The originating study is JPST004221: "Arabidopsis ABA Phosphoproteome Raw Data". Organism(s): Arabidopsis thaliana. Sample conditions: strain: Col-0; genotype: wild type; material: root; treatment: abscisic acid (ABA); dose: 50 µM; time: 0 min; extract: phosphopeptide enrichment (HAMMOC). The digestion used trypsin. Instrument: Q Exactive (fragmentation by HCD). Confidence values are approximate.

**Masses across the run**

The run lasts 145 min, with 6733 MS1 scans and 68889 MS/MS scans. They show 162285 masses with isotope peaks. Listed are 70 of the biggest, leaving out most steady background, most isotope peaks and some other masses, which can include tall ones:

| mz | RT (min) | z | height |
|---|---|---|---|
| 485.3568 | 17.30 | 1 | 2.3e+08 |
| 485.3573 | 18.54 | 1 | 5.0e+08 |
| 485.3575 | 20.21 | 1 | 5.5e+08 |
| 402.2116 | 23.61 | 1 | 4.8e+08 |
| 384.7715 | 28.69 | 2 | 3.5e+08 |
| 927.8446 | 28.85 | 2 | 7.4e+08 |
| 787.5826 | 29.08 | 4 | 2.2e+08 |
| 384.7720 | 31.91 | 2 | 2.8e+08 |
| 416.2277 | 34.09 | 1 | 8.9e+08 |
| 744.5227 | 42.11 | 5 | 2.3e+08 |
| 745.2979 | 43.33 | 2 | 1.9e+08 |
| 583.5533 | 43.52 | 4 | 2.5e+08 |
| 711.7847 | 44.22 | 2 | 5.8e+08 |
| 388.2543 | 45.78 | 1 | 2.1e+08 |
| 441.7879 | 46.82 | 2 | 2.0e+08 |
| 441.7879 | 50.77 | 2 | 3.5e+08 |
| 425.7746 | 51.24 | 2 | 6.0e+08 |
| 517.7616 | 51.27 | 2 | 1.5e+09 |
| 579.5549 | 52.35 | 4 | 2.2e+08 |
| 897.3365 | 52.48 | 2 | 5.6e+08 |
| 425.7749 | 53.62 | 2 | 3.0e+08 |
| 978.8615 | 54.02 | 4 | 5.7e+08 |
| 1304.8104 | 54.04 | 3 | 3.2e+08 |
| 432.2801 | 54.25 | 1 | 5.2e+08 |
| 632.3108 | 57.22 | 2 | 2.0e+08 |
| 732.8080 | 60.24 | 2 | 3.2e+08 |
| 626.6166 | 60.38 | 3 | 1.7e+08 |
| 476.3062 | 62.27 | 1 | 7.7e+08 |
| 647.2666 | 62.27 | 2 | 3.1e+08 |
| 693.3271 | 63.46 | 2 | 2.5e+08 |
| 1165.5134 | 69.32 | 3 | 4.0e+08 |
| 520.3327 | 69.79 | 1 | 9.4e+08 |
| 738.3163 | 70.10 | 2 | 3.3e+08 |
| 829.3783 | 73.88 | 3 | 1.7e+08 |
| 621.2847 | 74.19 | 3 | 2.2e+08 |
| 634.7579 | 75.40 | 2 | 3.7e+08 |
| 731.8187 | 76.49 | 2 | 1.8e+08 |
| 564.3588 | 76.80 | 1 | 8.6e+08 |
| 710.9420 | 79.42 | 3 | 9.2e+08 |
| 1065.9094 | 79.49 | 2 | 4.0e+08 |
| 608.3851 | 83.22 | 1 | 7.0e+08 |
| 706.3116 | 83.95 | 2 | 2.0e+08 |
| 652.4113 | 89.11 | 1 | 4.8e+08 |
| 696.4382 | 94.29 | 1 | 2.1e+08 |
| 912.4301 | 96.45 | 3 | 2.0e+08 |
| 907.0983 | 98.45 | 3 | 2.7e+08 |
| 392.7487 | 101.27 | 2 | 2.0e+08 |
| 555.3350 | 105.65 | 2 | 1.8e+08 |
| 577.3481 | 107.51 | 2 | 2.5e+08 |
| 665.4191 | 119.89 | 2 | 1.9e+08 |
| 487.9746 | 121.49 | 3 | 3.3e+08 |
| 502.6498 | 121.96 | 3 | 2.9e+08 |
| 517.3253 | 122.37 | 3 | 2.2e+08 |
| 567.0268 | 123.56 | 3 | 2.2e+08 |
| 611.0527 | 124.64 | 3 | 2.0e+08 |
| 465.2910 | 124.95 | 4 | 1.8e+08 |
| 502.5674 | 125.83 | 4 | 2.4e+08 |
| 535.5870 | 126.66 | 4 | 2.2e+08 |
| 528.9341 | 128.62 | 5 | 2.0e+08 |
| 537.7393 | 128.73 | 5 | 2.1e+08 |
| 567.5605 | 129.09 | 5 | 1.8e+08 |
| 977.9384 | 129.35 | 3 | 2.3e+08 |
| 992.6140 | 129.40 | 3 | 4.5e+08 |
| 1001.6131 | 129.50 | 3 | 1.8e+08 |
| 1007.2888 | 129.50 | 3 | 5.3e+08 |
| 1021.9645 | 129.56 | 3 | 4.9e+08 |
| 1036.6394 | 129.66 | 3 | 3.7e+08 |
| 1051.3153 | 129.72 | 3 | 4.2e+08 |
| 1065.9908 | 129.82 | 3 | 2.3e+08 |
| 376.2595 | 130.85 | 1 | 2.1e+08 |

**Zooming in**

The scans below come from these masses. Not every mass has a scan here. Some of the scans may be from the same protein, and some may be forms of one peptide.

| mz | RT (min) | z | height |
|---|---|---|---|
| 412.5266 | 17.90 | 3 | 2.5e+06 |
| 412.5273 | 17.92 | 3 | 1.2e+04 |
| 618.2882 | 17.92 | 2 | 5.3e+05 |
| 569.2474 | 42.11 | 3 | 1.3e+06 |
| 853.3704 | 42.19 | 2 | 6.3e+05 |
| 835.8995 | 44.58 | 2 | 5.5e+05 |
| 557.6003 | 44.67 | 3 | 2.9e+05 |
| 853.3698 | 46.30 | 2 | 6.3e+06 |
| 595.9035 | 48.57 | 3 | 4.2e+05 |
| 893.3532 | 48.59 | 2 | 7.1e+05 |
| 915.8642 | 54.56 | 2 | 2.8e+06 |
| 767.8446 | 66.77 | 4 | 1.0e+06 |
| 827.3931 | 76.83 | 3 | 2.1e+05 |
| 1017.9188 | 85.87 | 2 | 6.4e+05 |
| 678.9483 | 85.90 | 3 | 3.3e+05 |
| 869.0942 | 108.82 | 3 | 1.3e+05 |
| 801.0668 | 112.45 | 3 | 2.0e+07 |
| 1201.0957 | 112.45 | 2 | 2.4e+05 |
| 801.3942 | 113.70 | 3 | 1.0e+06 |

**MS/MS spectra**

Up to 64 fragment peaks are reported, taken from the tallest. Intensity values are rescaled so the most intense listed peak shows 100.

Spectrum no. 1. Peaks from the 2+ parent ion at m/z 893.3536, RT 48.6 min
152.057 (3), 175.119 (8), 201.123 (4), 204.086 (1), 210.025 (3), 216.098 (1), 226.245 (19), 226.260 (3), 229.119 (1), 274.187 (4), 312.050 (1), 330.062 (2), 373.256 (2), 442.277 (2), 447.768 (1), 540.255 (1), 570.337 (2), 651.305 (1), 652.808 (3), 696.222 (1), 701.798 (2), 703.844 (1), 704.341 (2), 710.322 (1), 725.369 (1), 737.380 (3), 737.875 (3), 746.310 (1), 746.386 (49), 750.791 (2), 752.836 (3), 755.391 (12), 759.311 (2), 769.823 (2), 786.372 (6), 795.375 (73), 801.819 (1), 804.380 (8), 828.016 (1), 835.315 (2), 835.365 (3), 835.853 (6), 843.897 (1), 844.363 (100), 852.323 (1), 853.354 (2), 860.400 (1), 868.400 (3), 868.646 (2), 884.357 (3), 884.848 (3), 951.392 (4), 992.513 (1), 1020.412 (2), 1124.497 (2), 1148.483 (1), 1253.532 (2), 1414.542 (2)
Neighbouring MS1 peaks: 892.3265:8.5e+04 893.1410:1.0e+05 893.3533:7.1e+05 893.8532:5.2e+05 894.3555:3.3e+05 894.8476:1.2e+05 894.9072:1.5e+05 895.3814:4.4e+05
Marked peaks: 175.119 is y1 +R | 274.187 is y2 +V | 373.256 is y3 +V | 540.255 is y4 +S[Phospho] | 835.315 is y6 +S[Phospho]Q | 750.791 is y11 2+ | 696.222 is b6 | 852.323 is b7 +R | 951.392 is b8 +V | 442.277 is y4-H3PO4 | 570.337 is y5-H3PO4 | 992.513 is y8-H3PO4 | 701.798 is y11-H3PO4 2+ | 759.311 is y12-H3PO4 2+ | 1020.412 is b9-H3PO4 | 1148.483 is b10-H3PO4 | 1414.542 is b12-H3PO4 | 844.363 is precursor-H3PO4 2+ | 884.848 is precursor-NH3 2+
Interpretation: LGDS[Phospho]QDRVS[Phospho]QS[Phospho]VVR [near certain, 98%]

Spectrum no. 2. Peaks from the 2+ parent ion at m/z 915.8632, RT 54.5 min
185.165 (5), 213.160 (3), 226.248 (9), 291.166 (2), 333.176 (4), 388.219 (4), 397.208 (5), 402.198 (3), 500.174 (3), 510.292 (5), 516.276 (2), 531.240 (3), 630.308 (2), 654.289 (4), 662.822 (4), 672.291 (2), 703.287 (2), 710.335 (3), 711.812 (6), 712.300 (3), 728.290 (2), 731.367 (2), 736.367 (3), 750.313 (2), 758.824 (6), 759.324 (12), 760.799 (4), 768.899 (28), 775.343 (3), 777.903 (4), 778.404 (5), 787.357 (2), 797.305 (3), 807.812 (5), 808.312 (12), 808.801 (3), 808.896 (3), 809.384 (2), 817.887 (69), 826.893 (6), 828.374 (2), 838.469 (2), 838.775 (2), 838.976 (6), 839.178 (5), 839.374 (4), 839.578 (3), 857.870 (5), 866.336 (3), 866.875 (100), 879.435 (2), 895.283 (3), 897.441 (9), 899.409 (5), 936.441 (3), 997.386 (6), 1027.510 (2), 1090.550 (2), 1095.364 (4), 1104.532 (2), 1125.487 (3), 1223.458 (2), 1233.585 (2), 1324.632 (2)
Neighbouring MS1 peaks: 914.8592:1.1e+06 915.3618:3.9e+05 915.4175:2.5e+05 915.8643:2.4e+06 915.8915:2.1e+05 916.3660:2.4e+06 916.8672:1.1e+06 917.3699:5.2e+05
Marked peaks: 333.176 is y3 +GEK | 500.174 is y4 +S[Phospho] | 728.290 is y6 +VE | 895.283 is y7 +S[Phospho] | 1095.364 is y9 +AE | 1223.458 is y10 +K | 213.160 is b2 +IV | 736.367 is b6 | 936.441 is b8 +AE | 402.198 is y4-H3PO4 | 531.240 is y5-H3PO4 | 630.308 is y6-H3PO4 | 797.305 is y7-H3PO4 | 997.386 is y9-H3PO4 | 1125.487 is y10-H3PO4 | 703.287 is y12-H3PO4 2+ | 760.799 is y13-H3PO4 2+ | 397.208 is b4-H3PO4 | 510.292 is b5-H3PO4 | 838.469 is b8-H3PO4 | 1104.532 is b10-H3PO4 | 1233.585 is b11-H3PO4 | 185.165 is a2 | 866.875 is precursor-H3PO4 2+
Interpretation: IVDS[Phospho]LKAES[Phospho]VES[Phospho]GEK [near certain, 99%]

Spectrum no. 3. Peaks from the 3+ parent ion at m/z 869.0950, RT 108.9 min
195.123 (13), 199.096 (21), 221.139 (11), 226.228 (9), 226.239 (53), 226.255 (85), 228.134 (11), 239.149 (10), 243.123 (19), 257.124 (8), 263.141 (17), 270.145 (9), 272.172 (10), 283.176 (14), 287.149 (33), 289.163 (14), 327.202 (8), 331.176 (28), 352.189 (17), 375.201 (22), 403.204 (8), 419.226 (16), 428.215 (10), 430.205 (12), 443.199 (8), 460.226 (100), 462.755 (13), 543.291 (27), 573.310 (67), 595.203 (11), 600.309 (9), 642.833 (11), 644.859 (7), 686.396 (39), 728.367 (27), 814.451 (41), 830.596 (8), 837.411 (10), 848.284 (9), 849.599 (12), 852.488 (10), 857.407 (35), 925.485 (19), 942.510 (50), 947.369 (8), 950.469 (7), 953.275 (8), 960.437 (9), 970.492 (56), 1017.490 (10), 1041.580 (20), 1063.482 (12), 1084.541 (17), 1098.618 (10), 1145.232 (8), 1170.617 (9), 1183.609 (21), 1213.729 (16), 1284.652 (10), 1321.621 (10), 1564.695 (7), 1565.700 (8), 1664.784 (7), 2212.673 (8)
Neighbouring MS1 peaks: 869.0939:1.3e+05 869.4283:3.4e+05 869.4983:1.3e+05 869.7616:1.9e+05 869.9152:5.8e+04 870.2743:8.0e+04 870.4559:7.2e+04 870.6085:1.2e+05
Marked peaks: 289.163 is y2 +NR | 403.204 is y3 +N | 460.226 is y4 +G | 573.310 is y5 +L | 686.396 is y6 +L | 814.451 is y7 +Q | 942.510 is y8 +Q | 1041.580 is y9 +V | 1170.617 is y10 +E | 1321.621 is y11 +C[Trioxidation] | 430.205 is b4 | 543.291 is b5 +L | 600.309 is b6 +G | 728.367 is b7 +Q | 857.407 is b8 +E | 970.492 is b9 +I | 1084.541 is b10 +N | 1183.609 is b11 +V | 1284.652 is b12 +T | 642.833 is b12 2+ | 1564.695 is b14 +C[Trioxidation]E | 960.437 is b17 2+ +VQQ | 443.199 is y4-NH3 | 925.485 is y8-NH3 | 263.141 is b5-H2O 2+ | 228.134 is int IN | 257.124 is int QQ | 327.202 is int INV | 428.215 is int LGQE | 1565.700 is b14 isotope
Interpretation: GRDTLGQEINVTC[Trioxidation]EVQQLLGNNR [very likely, 90%]

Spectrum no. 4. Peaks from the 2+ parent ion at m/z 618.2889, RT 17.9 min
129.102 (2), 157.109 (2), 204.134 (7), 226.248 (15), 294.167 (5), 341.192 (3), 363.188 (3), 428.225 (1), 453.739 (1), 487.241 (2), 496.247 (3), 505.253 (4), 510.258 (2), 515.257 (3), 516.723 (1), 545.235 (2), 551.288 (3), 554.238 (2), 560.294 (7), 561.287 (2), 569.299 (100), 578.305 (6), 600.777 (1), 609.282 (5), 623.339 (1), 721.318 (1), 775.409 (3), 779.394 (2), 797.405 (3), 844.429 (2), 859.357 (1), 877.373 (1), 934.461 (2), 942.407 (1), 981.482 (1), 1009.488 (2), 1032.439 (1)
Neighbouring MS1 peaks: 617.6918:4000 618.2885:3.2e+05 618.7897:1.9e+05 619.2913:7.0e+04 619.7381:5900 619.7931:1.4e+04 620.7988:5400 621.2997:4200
Marked peaks: 204.134 is y2 +GK | 341.192 is y3 +H | 428.225 is y4 +S | 515.257 is y5 +S | 775.409 is y7 +FI | 942.407 is y8 +S[Phospho] | 294.167 is b2 +RH | 721.318 is b5 +S[Phospho]FI | 1032.439 is b8 +SSH | 516.723 is b8 2+ | 545.235 is b9 2+ +G | 129.102 is y1-H2O | 844.429 is y8-H3PO4 | 981.482 is y9-H3PO4 | 363.188 is b3-H3PO4 | 510.258 is b4-H3PO4 | 623.339 is b5-H3PO4 | 797.405 is b7-H3PO4 | 877.373 is b7-H2O | 934.461 is b8-H3PO4 | 496.247 is b9-H3PO4 2+ | 569.299 is precursor-H3PO4 2+ | 609.282 is precursor-H2O 2+
Interpretation: RHS[Phospho]FISSHGK [near certain, 99%]

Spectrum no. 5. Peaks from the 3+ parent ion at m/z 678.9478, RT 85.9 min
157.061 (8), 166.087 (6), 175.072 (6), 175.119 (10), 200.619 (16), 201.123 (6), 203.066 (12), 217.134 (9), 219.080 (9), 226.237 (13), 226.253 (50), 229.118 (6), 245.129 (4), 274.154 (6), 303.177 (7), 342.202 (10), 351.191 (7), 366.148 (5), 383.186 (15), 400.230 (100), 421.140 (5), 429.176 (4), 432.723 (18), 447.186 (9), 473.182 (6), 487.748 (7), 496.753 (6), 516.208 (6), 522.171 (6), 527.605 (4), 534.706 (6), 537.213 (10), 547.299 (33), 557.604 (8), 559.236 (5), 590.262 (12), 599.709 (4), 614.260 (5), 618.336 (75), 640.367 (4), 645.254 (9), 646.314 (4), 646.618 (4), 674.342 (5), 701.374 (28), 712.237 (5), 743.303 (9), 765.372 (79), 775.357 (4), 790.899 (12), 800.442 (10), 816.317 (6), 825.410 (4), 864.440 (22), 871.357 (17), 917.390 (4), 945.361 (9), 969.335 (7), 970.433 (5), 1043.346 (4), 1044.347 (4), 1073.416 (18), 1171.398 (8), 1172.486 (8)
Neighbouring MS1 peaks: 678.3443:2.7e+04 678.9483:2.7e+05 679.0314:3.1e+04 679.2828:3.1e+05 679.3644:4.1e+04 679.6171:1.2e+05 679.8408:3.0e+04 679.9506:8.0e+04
Marked peaks: 175.119 is y1 +R | 303.177 is y3 +GA | 400.230 is y4 +P | 200.619 is y4 2+ | 547.299 is y5 +F | 274.154 is y5 2+ | 618.336 is y6 +A | 765.372 is y7 +M[Oxidation] | 383.186 is y7 2+ | 864.440 is y8 +V | 432.723 is y8 2+ | 496.753 is y9 2+ +Q | 203.066 is b2 +SD | 447.186 is b4 +PF | 1171.398 is b10 | 701.374 is y7-CH4SO | 351.191 is y7-CH4SO 2+ | 800.442 is y8-CH4SO | 429.176 is b4-H2O | 516.208 is b5-H3PO4 | 645.254 is b6-H3PO4 | 816.317 is b8-H3PO4 | 945.361 is b9-H3PO4 | 1073.416 is b10-H3PO4 | 1172.486 is b11-H3PO4 | 175.072 is a2 | 217.134 is int PF-CO | 219.080 is int M[Oxidation]A | 245.129 is int PF | 366.148 is int M[Oxidation]AF | 712.237 is int PFS[Phospho]EGN
Interpretation: SDPFS[Phospho]EGNEQVM[Oxidation]AFPGAR [very likely, 95%]

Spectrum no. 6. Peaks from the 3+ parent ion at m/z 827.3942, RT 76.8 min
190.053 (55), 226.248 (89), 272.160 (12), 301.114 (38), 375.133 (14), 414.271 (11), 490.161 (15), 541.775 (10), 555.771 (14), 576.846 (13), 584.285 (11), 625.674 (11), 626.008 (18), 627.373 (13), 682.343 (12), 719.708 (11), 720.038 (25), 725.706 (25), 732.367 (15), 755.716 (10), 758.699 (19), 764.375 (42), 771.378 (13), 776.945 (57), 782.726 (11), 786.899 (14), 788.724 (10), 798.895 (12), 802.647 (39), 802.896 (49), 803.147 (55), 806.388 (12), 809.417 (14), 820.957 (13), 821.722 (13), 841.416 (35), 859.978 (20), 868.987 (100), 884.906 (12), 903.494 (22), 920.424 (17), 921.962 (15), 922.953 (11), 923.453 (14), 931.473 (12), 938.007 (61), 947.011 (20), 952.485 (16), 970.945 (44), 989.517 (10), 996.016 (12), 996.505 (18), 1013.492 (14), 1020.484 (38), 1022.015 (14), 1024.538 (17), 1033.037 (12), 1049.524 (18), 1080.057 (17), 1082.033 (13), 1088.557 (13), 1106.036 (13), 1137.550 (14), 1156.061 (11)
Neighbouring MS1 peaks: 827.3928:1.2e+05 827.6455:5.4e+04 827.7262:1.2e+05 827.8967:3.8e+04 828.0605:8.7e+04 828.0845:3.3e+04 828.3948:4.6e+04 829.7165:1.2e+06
Marked peaks: 576.846 is y10 2+ | 627.373 is y11 2+ +T | 776.945 is y14 2+ +PTT | 868.987 is y16 2+ +PS | 952.485 is y17 2+ +S[Phospho] | 1082.033 is y20 2+ +GDS | 764.375 is y21 3+ +Q | 190.053 is b1 +[Acetyl]-M[Oxidation] | 375.133 is b3 +QG | 490.161 is b4 +D | 859.978 is y16-H2O 2+ | 903.494 is y17-H3PO4 2+ | 947.011 is y18-H3PO4 2+ | 1033.037 is y20-H3PO4 2+ | 1137.550 is y21-NH3 2+ | 301.114 is int QGD
Interpretation: [Acetyl]-M[Oxidation]QGDSS[Phospho]PSPTTTSSPLIRPINR [likely, 65%] / [Acetyl]-M[Oxidation]QGDSSPS[Phospho]PTTTSSPLIRPINR [long shot, 20%]
The doubt is over which residue is modified.

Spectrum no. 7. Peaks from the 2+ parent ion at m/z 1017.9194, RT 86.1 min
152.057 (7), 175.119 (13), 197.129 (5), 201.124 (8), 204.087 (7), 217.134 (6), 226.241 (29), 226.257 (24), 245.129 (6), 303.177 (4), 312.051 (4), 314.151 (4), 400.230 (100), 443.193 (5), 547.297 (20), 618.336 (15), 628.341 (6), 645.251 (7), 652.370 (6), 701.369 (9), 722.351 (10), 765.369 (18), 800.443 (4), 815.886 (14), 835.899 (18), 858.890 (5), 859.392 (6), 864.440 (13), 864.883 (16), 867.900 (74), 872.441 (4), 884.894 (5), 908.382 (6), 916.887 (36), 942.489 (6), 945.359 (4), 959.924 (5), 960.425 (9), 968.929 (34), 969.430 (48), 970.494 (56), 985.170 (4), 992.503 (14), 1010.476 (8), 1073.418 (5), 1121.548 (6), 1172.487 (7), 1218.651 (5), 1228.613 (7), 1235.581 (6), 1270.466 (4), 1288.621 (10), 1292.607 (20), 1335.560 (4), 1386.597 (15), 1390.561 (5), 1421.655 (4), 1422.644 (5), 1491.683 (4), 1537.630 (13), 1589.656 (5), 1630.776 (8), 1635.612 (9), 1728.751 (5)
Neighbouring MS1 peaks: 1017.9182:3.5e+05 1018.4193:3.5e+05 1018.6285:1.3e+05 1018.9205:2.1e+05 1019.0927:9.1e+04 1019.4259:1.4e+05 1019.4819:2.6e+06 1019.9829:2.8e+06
Same neutral mass as scan 5, in a different charge state and at about the same time. The peaks in common include scan 5's y1, y3, y4, y5, y6, y7 and y8.
Marked peaks: 175.119 is y1 +R | 303.177 is y3 +GA | 400.230 is y4 +P | 547.297 is y5 +F | 618.336 is y6 +A | 765.369 is y7 +M[Oxidation] | 864.440 is y8 +V | 992.503 is y9 +Q | 1121.548 is y10 +E | 1235.581 is y11 +N | 1292.607 is y12 +G | 1421.655 is y13 +E | 916.887 is y16 2+ +PFS[Phospho] | 1270.466 is b11 | 1635.612 is b14 +M[Oxidation]AF | 701.369 is y7-CH4SO | 800.443 is y8-CH4SO | 1228.613 is y12-CH4SO | 867.900 is y16-H3PO4 2+ | 884.894 is y16-CH4SO 2+ | 908.382 is y16-NH3 2+ | 645.251 is b6-H3PO4 | 945.359 is b9-H3PO4 | 1073.418 is b10-H3PO4 | 1172.487 is b11-H3PO4 | 1390.561 is b13-H3PO4 | 1537.630 is b14-H3PO4 | 968.929 is precursor-H3PO4 2+ | 217.134 is int PF-CO | 245.129 is int PF | 969.430 is precursor-H3PO4 2+ isotope
Interpretation: SDPFS[Phospho]EGNEQVM[Oxidation]AFPGAR [near certain, 99%]

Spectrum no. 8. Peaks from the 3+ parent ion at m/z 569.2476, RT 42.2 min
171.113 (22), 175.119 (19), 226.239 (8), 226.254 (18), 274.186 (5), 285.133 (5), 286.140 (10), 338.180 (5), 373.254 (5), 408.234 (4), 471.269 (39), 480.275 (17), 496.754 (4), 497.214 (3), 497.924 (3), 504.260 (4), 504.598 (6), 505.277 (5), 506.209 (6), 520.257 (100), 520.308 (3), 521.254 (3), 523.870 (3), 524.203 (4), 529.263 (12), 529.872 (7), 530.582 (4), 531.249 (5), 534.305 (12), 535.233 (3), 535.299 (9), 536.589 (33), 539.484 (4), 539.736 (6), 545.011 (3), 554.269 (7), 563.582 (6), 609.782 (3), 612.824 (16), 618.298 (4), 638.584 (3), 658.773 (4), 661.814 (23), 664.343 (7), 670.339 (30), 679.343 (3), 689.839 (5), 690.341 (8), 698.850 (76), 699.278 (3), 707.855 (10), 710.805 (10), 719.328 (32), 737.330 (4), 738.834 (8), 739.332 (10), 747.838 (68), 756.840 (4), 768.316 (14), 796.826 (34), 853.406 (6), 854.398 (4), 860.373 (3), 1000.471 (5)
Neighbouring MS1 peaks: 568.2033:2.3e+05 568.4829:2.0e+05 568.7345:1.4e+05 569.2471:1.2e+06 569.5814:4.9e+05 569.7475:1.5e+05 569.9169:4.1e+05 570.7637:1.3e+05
Against scan 1, the neutral mass is about 79.97 Da lighter. The peaks in common include that scan's y1, y2 and y3. Moved by the same mass, divided by the ion's charge: scan 1's y11 2+ to 710.805.
Marked peaks: 175.119 is y1 +R | 274.186 is y2 +V | 373.254 is y3 +V | 710.805 is y11 2+ | 768.316 is y12 2+ +D | 796.826 is y13 2+ +G | 171.113 is b2 +LG | 286.140 is b3 +D | 737.330 is y6-H3PO4 | 496.754 is y8-H3PO4 2+ | 554.269 is y9-H3PO4 2+ | 618.298 is y10-H3PO4 2+ | 658.773 is y10-NH3 2+ | 661.814 is y11-H3PO4 2+ | 719.328 is y12-H3PO4 2+ | 747.838 is y13-H3PO4 2+ | 854.398 is b8-NH3 | 536.589 is precursor-H3PO4 3+
Interpretation: LGDSQDRVS[Phospho]QS[Phospho]VVR [near certain, 99%]

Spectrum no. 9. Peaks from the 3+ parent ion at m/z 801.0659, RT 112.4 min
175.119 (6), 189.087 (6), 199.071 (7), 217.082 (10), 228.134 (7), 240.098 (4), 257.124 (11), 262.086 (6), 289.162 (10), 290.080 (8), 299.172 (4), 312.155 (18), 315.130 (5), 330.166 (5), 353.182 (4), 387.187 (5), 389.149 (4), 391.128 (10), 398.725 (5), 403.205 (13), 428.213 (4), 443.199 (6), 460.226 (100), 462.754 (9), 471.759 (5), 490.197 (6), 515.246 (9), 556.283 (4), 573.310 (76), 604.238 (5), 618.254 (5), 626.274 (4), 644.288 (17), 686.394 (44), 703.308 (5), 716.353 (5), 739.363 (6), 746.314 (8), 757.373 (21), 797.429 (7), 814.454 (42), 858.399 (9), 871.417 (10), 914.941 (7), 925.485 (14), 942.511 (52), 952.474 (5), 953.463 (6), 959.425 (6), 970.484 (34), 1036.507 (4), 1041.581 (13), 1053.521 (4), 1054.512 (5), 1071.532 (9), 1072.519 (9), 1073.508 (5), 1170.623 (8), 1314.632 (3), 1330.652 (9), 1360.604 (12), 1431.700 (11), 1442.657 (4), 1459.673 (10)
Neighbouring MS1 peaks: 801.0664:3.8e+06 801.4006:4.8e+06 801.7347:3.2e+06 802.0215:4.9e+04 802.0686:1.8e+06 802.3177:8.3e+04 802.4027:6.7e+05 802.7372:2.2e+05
Relative to scan 3, the neutral mass is about 204.09 Da lighter. Recurring here: that scan's y3, y4, y5, y6, y7, y8, y9 and y10. Moved by the same mass: scan 3's b14 to 1360.604 (b12 here).
Marked peaks: 175.119 is y1 +R | 289.162 is y2 +N | 403.205 is y3 +N | 460.226 is y4 +G | 573.310 is y5 +L | 686.394 is y6 +L | 814.454 is y7 +Q | 942.511 is y8 +Q | 471.759 is y8 2+ | 1041.581 is y9 +V | 1170.623 is y10 +E | 1330.652 is y11 +C[Carbamidomethyl] | 1431.700 is y12 +T | 716.353 is y12 2+ | 1036.507 is y18 2+ | 217.082 is b2 +DT | 330.166 is b3 +L | 387.187 is b4 +G | 515.246 is b5 +Q | 644.288 is b6 +E | 757.373 is b7 +I | 871.417 is b8 +N | 970.484 is b9 +V | 1071.532 is b10 +T | 1360.604 is b12 +C[Carbamidomethyl]E | 1459.673 is b13 +V | 443.199 is y4-NH3 | 556.283 is y5-NH3 | 797.429 is y7-NH3 | 925.485 is y8-NH3 | 199.071 is b2-H2O | 312.155 is b3-H2O | 626.274 is b6-H2O | 739.363 is b7-H2O | 952.474 is b9-H2O | 953.463 is b9-NH3 | 1053.521 is b10-H2O | 1054.512 is b10-NH3 | 1442.657 is b13-NH3 | 189.087 is a2 | 228.134 is int IN | 257.124 is int QQ | 262.086 is int TC[Carbamidomethyl] | 290.080 is int C[Carbamidomethyl]E | 299.172 is int LGQ | 315.130 is int GQE | 389.149 is int C[Carbamidomethyl]EV | 391.128 is int TC[Carbamidomethyl]E | 428.213 is int LGQE | 490.197 is int VTC[Carbamidomethyl]E
Interpretation: DTLGQEINVTC[Carbamidomethyl]EVQQLLGNNR [near certain, 99%]

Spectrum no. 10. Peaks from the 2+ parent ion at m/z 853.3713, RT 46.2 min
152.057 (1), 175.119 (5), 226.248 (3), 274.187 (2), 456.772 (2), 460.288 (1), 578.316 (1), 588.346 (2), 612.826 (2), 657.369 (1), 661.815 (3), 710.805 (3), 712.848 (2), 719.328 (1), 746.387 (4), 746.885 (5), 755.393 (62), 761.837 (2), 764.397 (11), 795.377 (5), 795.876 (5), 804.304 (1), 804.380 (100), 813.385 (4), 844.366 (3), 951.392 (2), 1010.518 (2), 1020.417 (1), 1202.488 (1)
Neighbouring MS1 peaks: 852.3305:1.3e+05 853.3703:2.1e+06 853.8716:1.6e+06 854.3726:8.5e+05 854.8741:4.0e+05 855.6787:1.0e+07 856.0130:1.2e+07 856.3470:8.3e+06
Same neutral mass as scan 8, at another charge, but 4 min later. A modification may sit on another residue here, which would move the fragments between the two sites. Recurring here: that scan's y1, y2 and y11 2+.
Marked peaks: 175.119 is y1 +R | 274.187 is y2 +V | 460.288 is y4 +SV | 588.346 is y5 +Q | 1010.518 is y8 +RVS[Phospho] | 710.805 is y11 2+ +S[Phospho]QD | 951.392 is b8 | 657.369 is y6-H3PO4 | 456.772 is y8-H3PO4 2+ | 578.316 is y10-H3PO4 2+ | 661.815 is y11-H3PO4 2+ | 719.328 is y12-H3PO4 2+ | 1020.417 is b9-H3PO4 | 804.380 is precursor-H3PO4 2+ | 844.366 is precursor-H2O 2+
Interpretation: LGDS[Phospho]QDRVS[Phospho]QSVVR [near certain, 99%]

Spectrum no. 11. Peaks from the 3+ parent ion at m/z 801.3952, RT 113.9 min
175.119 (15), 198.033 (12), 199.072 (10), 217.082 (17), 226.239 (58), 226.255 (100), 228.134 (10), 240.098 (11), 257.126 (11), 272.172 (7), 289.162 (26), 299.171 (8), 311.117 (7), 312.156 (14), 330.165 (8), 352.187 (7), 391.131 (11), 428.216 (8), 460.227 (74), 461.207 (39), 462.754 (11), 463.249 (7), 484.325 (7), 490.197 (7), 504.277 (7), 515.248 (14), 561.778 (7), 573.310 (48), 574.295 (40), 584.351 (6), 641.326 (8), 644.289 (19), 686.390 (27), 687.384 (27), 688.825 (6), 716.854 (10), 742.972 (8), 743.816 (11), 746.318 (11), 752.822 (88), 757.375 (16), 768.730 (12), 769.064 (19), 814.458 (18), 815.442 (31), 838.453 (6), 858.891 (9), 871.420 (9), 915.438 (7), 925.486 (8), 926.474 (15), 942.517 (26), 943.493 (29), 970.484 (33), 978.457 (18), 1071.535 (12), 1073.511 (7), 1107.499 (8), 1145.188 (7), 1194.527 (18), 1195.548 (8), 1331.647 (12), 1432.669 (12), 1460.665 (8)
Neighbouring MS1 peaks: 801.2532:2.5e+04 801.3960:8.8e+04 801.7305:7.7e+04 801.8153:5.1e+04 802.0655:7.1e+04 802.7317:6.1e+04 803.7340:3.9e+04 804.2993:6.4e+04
Marked peaks: 175.119 is y1 +R | 289.162 is y2 +N | 461.207 is y4 +GN[Deamidated] | 574.295 is y5 +L | 687.384 is y6 +L | 815.442 is y7 +Q | 943.493 is y8 +Q | 1331.647 is y11 +C[Carbamidomethyl]EV | 1432.669 is y12 +T | 716.854 is y12 2+ | 217.082 is b2 +DT | 330.165 is b3 +L | 515.248 is b5 +GQ | 644.289 is b6 +E | 757.375 is b7 +I | 871.420 is b8 +N | 970.484 is b9 +V | 1071.535 is b10 +T | 926.474 is y8-NH3 | 199.072 is b2-H2O | 312.156 is b3-H2O | 299.171 is int LGQ | 391.131 is int TC[Carbamidomethyl]E | 428.216 is int LGQE | 490.197 is int VTC[Carbamidomethyl]E
Interpretation: DTLGQEINVTC[Carbamidomethyl]EVQQLLGN[Deamidated]NR [toss-up, 45%] / DTLGQEINVTC[Carbamidomethyl]EVQQ[Deamidated]LLGNNR [long shot, 35%] / DTLGQEINVTC[Carbamidomethyl]EVQ[Deamidated]QLLGNNR [long shot, 15%]
The doubt is over which residue is modified.

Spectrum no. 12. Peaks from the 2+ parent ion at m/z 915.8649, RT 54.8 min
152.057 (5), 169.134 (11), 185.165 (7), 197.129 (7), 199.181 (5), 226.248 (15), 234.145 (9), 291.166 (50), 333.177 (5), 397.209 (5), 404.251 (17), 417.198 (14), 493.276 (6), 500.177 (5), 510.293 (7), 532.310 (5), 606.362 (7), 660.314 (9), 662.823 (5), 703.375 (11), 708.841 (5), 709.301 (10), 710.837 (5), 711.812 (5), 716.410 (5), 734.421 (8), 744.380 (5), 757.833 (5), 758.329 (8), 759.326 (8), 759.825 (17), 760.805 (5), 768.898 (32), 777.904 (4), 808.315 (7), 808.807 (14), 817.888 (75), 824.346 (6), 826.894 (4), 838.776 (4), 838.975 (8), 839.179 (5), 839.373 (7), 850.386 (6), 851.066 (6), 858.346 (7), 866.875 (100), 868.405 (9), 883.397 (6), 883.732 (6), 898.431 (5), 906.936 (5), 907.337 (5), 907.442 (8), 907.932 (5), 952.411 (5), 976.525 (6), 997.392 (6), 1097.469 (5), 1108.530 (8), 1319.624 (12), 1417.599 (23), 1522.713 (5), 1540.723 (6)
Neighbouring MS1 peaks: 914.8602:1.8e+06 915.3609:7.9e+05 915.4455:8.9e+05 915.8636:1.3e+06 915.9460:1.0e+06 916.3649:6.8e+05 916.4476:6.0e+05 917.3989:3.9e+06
Marked peaks: 333.177 is y3 +GEK | 500.177 is y4 +S[Phospho] | 997.392 is y9-H3PO4 | 760.805 is y13-H3PO4 2+ | 397.209 is b4-H3PO4 | 510.293 is b5-H3PO4 | 185.165 is a2 | 866.875 is precursor-H3PO4 2+ | 907.337 is precursor-NH3 2+
Interpretation: IVDS[Phospho]LKAES[Phospho]VES[Phospho]GEK [likely, 75%] / something else [long shot, 25%]

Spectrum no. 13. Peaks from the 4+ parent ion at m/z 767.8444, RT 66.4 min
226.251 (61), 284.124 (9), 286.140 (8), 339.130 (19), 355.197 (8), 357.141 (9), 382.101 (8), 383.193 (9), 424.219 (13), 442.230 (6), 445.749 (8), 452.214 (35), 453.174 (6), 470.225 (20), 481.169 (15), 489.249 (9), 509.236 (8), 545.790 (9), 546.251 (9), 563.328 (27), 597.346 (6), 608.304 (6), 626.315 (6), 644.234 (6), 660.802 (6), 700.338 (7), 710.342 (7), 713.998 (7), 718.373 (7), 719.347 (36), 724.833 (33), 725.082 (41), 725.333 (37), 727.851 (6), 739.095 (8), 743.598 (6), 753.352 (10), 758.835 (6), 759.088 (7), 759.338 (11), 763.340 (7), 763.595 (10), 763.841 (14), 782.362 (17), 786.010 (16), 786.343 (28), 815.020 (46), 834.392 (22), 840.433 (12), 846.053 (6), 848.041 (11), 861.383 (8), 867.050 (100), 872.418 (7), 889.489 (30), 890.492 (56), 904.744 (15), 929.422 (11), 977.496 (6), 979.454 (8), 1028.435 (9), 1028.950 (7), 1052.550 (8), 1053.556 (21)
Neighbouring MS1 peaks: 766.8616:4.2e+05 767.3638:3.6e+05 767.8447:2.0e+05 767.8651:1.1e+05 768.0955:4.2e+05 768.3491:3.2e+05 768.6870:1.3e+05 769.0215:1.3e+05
Marked peaks: 597.346 is y5 | 840.433 is y8 +GAD | 977.496 is y9 +H | 489.249 is y9 2+ | 545.790 is y10 2+ +I | 1028.435 is y19 2+ | 786.010 is y23 3+ | 815.020 is y24 3+ +S | 848.041 is y25 3+ +V | 867.050 is y26 3+ +G | 904.744 is y27 3+ +L | 724.833 is y29 4+ +PS | 357.141 is b4 | 470.225 is b5 +L | 626.315 is b7 +GV | 979.454 is y19-H3PO4 2+ | 339.130 is b4-H2O | 452.214 is b5-H2O | 509.236 is b6-H2O | 608.304 is b7-H2O | 442.230 is a5 | 763.340 is precursor-H2O 4+ | 763.595 is precursor-NH3 4+ | 286.140 is int ADV | 355.197 is int GPSL | 725.082 is y29 4+ isotope | 725.333 is y29 4+ 2nd isotope | 763.841 is precursor-NH3 4+ isotope | 786.343 is y23 3+ isotope
Interpretation: DGPSLGVSGGSVGM[Oxidation]GAS[Phospho]HEAEIHGADVSVHR [likely, 80%] / DGPSLGVSGGS[Phospho]VGM[Oxidation]GASHEAEIHGADVSVHR [long shot, 5%] / something else [long shot, 15%]
The doubt is over which residue is modified.

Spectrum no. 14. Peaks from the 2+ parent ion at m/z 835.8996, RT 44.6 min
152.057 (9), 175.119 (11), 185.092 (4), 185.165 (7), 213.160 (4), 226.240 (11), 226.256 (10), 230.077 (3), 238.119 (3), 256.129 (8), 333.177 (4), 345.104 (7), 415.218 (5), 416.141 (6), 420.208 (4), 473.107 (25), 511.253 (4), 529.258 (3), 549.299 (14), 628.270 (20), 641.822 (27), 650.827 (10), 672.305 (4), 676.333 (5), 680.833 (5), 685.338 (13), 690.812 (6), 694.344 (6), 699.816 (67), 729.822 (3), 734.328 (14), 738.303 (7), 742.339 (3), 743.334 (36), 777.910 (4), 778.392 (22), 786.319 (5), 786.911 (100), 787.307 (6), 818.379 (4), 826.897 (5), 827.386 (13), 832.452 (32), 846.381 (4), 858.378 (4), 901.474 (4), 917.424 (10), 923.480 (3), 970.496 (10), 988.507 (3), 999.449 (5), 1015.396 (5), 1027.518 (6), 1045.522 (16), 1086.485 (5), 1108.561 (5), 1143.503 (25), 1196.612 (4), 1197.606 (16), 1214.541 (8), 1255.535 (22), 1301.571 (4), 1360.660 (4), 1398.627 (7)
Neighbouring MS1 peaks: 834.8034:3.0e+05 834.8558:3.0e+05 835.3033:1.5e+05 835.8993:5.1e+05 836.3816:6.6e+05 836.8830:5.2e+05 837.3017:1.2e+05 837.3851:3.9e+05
Marked peaks: 333.177 is y3 +GEK | 420.208 is y4 +S | 1015.396 is y9 | 1143.503 is y10 +K | 672.305 is y12 2+ +SL | 729.822 is y13 2+ +D | 213.160 is b2 +IV | 415.218 is b4 +DS | 846.381 is y8-H3PO4 | 917.424 is y9-H3PO4 | 1045.522 is y10-H3PO4 | 1360.660 is y13-H3PO4 | 680.833 is y13-H3PO4 2+ | 185.165 is a2 | 786.911 is precursor-H3PO4 2+ | 826.897 is precursor-H2O 2+ | 827.386 is precursor-NH3 2+
Interpretation: IVDSLKAES[Phospho]VESGEK [very likely, 90%] / IVDSLKAESVES[Phospho]GEK [long shot, 5%]
The doubt is over which residue is modified.

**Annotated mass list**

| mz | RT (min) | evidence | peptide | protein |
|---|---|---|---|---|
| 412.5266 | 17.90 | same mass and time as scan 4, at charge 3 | RHS[Phospho]FISSHGK | Uncharacterized protein (A0A654EBN1) |
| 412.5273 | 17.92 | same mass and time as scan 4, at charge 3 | RHS[Phospho]FISSHGK | Uncharacterized protein (A0A654EBN1) |
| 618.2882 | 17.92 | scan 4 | RHS[Phospho]FISSHGK | Uncharacterized protein (A0A654EBN1) |
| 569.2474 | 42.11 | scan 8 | LGDSQDRVS[Phospho]QS[Phospho]VVR | Uncharacterized protein (A0A654EBN1) |
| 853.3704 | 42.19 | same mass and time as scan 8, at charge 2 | LGDSQDRVS[Phospho]QS[Phospho]VVR | Uncharacterized protein (A0A654EBN1) |
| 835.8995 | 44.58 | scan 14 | IVDSLKAES[Phospho]VESGEK (site uncertain) | Uncharacterized protein (A0A654EBN1) |
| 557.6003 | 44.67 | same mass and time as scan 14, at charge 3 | IVDSLKAES[Phospho]VESGEK (site uncertain) | Uncharacterized protein (A0A654EBN1) |
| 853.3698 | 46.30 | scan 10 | LGDS[Phospho]QDRVS[Phospho]QSVVR | Uncharacterized protein (A0A654EBN1) |
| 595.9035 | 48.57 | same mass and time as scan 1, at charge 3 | LGDS[Phospho]QDRVS[Phospho]QS[Phospho]VVR | Uncharacterized protein (A0A654EBN1) |
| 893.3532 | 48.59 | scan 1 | LGDS[Phospho]QDRVS[Phospho]QS[Phospho]VVR | Uncharacterized protein (A0A654EBN1) |
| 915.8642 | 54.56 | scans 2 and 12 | IVDS[Phospho]LKAES[Phospho]VES[Phospho]GEK | Uncharacterized protein (A0A654EBN1) |
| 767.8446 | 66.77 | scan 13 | DGPSLGVSGGSVGM[Oxidation]GAS[Phospho]HEAEIHGADVSVHR (site uncertain) | Uncharacterized protein (A0A654EBN1) |
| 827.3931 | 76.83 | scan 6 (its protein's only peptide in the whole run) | [Acetyl]-M[Oxidation]QGDSS[Phospho]PSPTTTSSPLIRPINR (site uncertain) | PMS1 (rests on one peptide) |
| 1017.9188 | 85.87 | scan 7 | SDPFS[Phospho]EGNEQVM[Oxidation]AFPGAR | Uncharacterized protein (A0A654EBN1) |
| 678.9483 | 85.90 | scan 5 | SDPFS[Phospho]EGNEQVM[Oxidation]AFPGAR | Uncharacterized protein (A0A654EBN1) |
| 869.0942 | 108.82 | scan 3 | GRDTLGQEINVTC[Trioxidation]EVQQLLGNNR | atpB |
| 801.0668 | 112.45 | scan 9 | DTLGQEINVTC[Carbamidomethyl]EVQQLLGNNR | atpB |
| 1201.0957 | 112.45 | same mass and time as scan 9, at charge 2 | DTLGQEINVTC[Carbamidomethyl]EVQQLLGNNR | atpB |
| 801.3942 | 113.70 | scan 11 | DTLGQEINVTC[Carbamidomethyl]EVQQLLGN[Deamidated]NR (site uncertain) | atpB |

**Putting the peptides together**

- Scans 1, 2, 4, 5, 7, 8, 10, 13 and 14: 5 peptides of Uncharacterized protein (AN1_LOCUS1855, A0A654EBN1). These scans cover residues 566-583, 684-714, 759-772, 779-793 and 948-957 of its 958 residues. Scan 12 may belong here too.
- Scans 3, 9 and 11: 2 peptides of ATP synthase subunit beta, chloroplastic (atpB, P19366). These scans cover residues 51-73 of its 498 residues.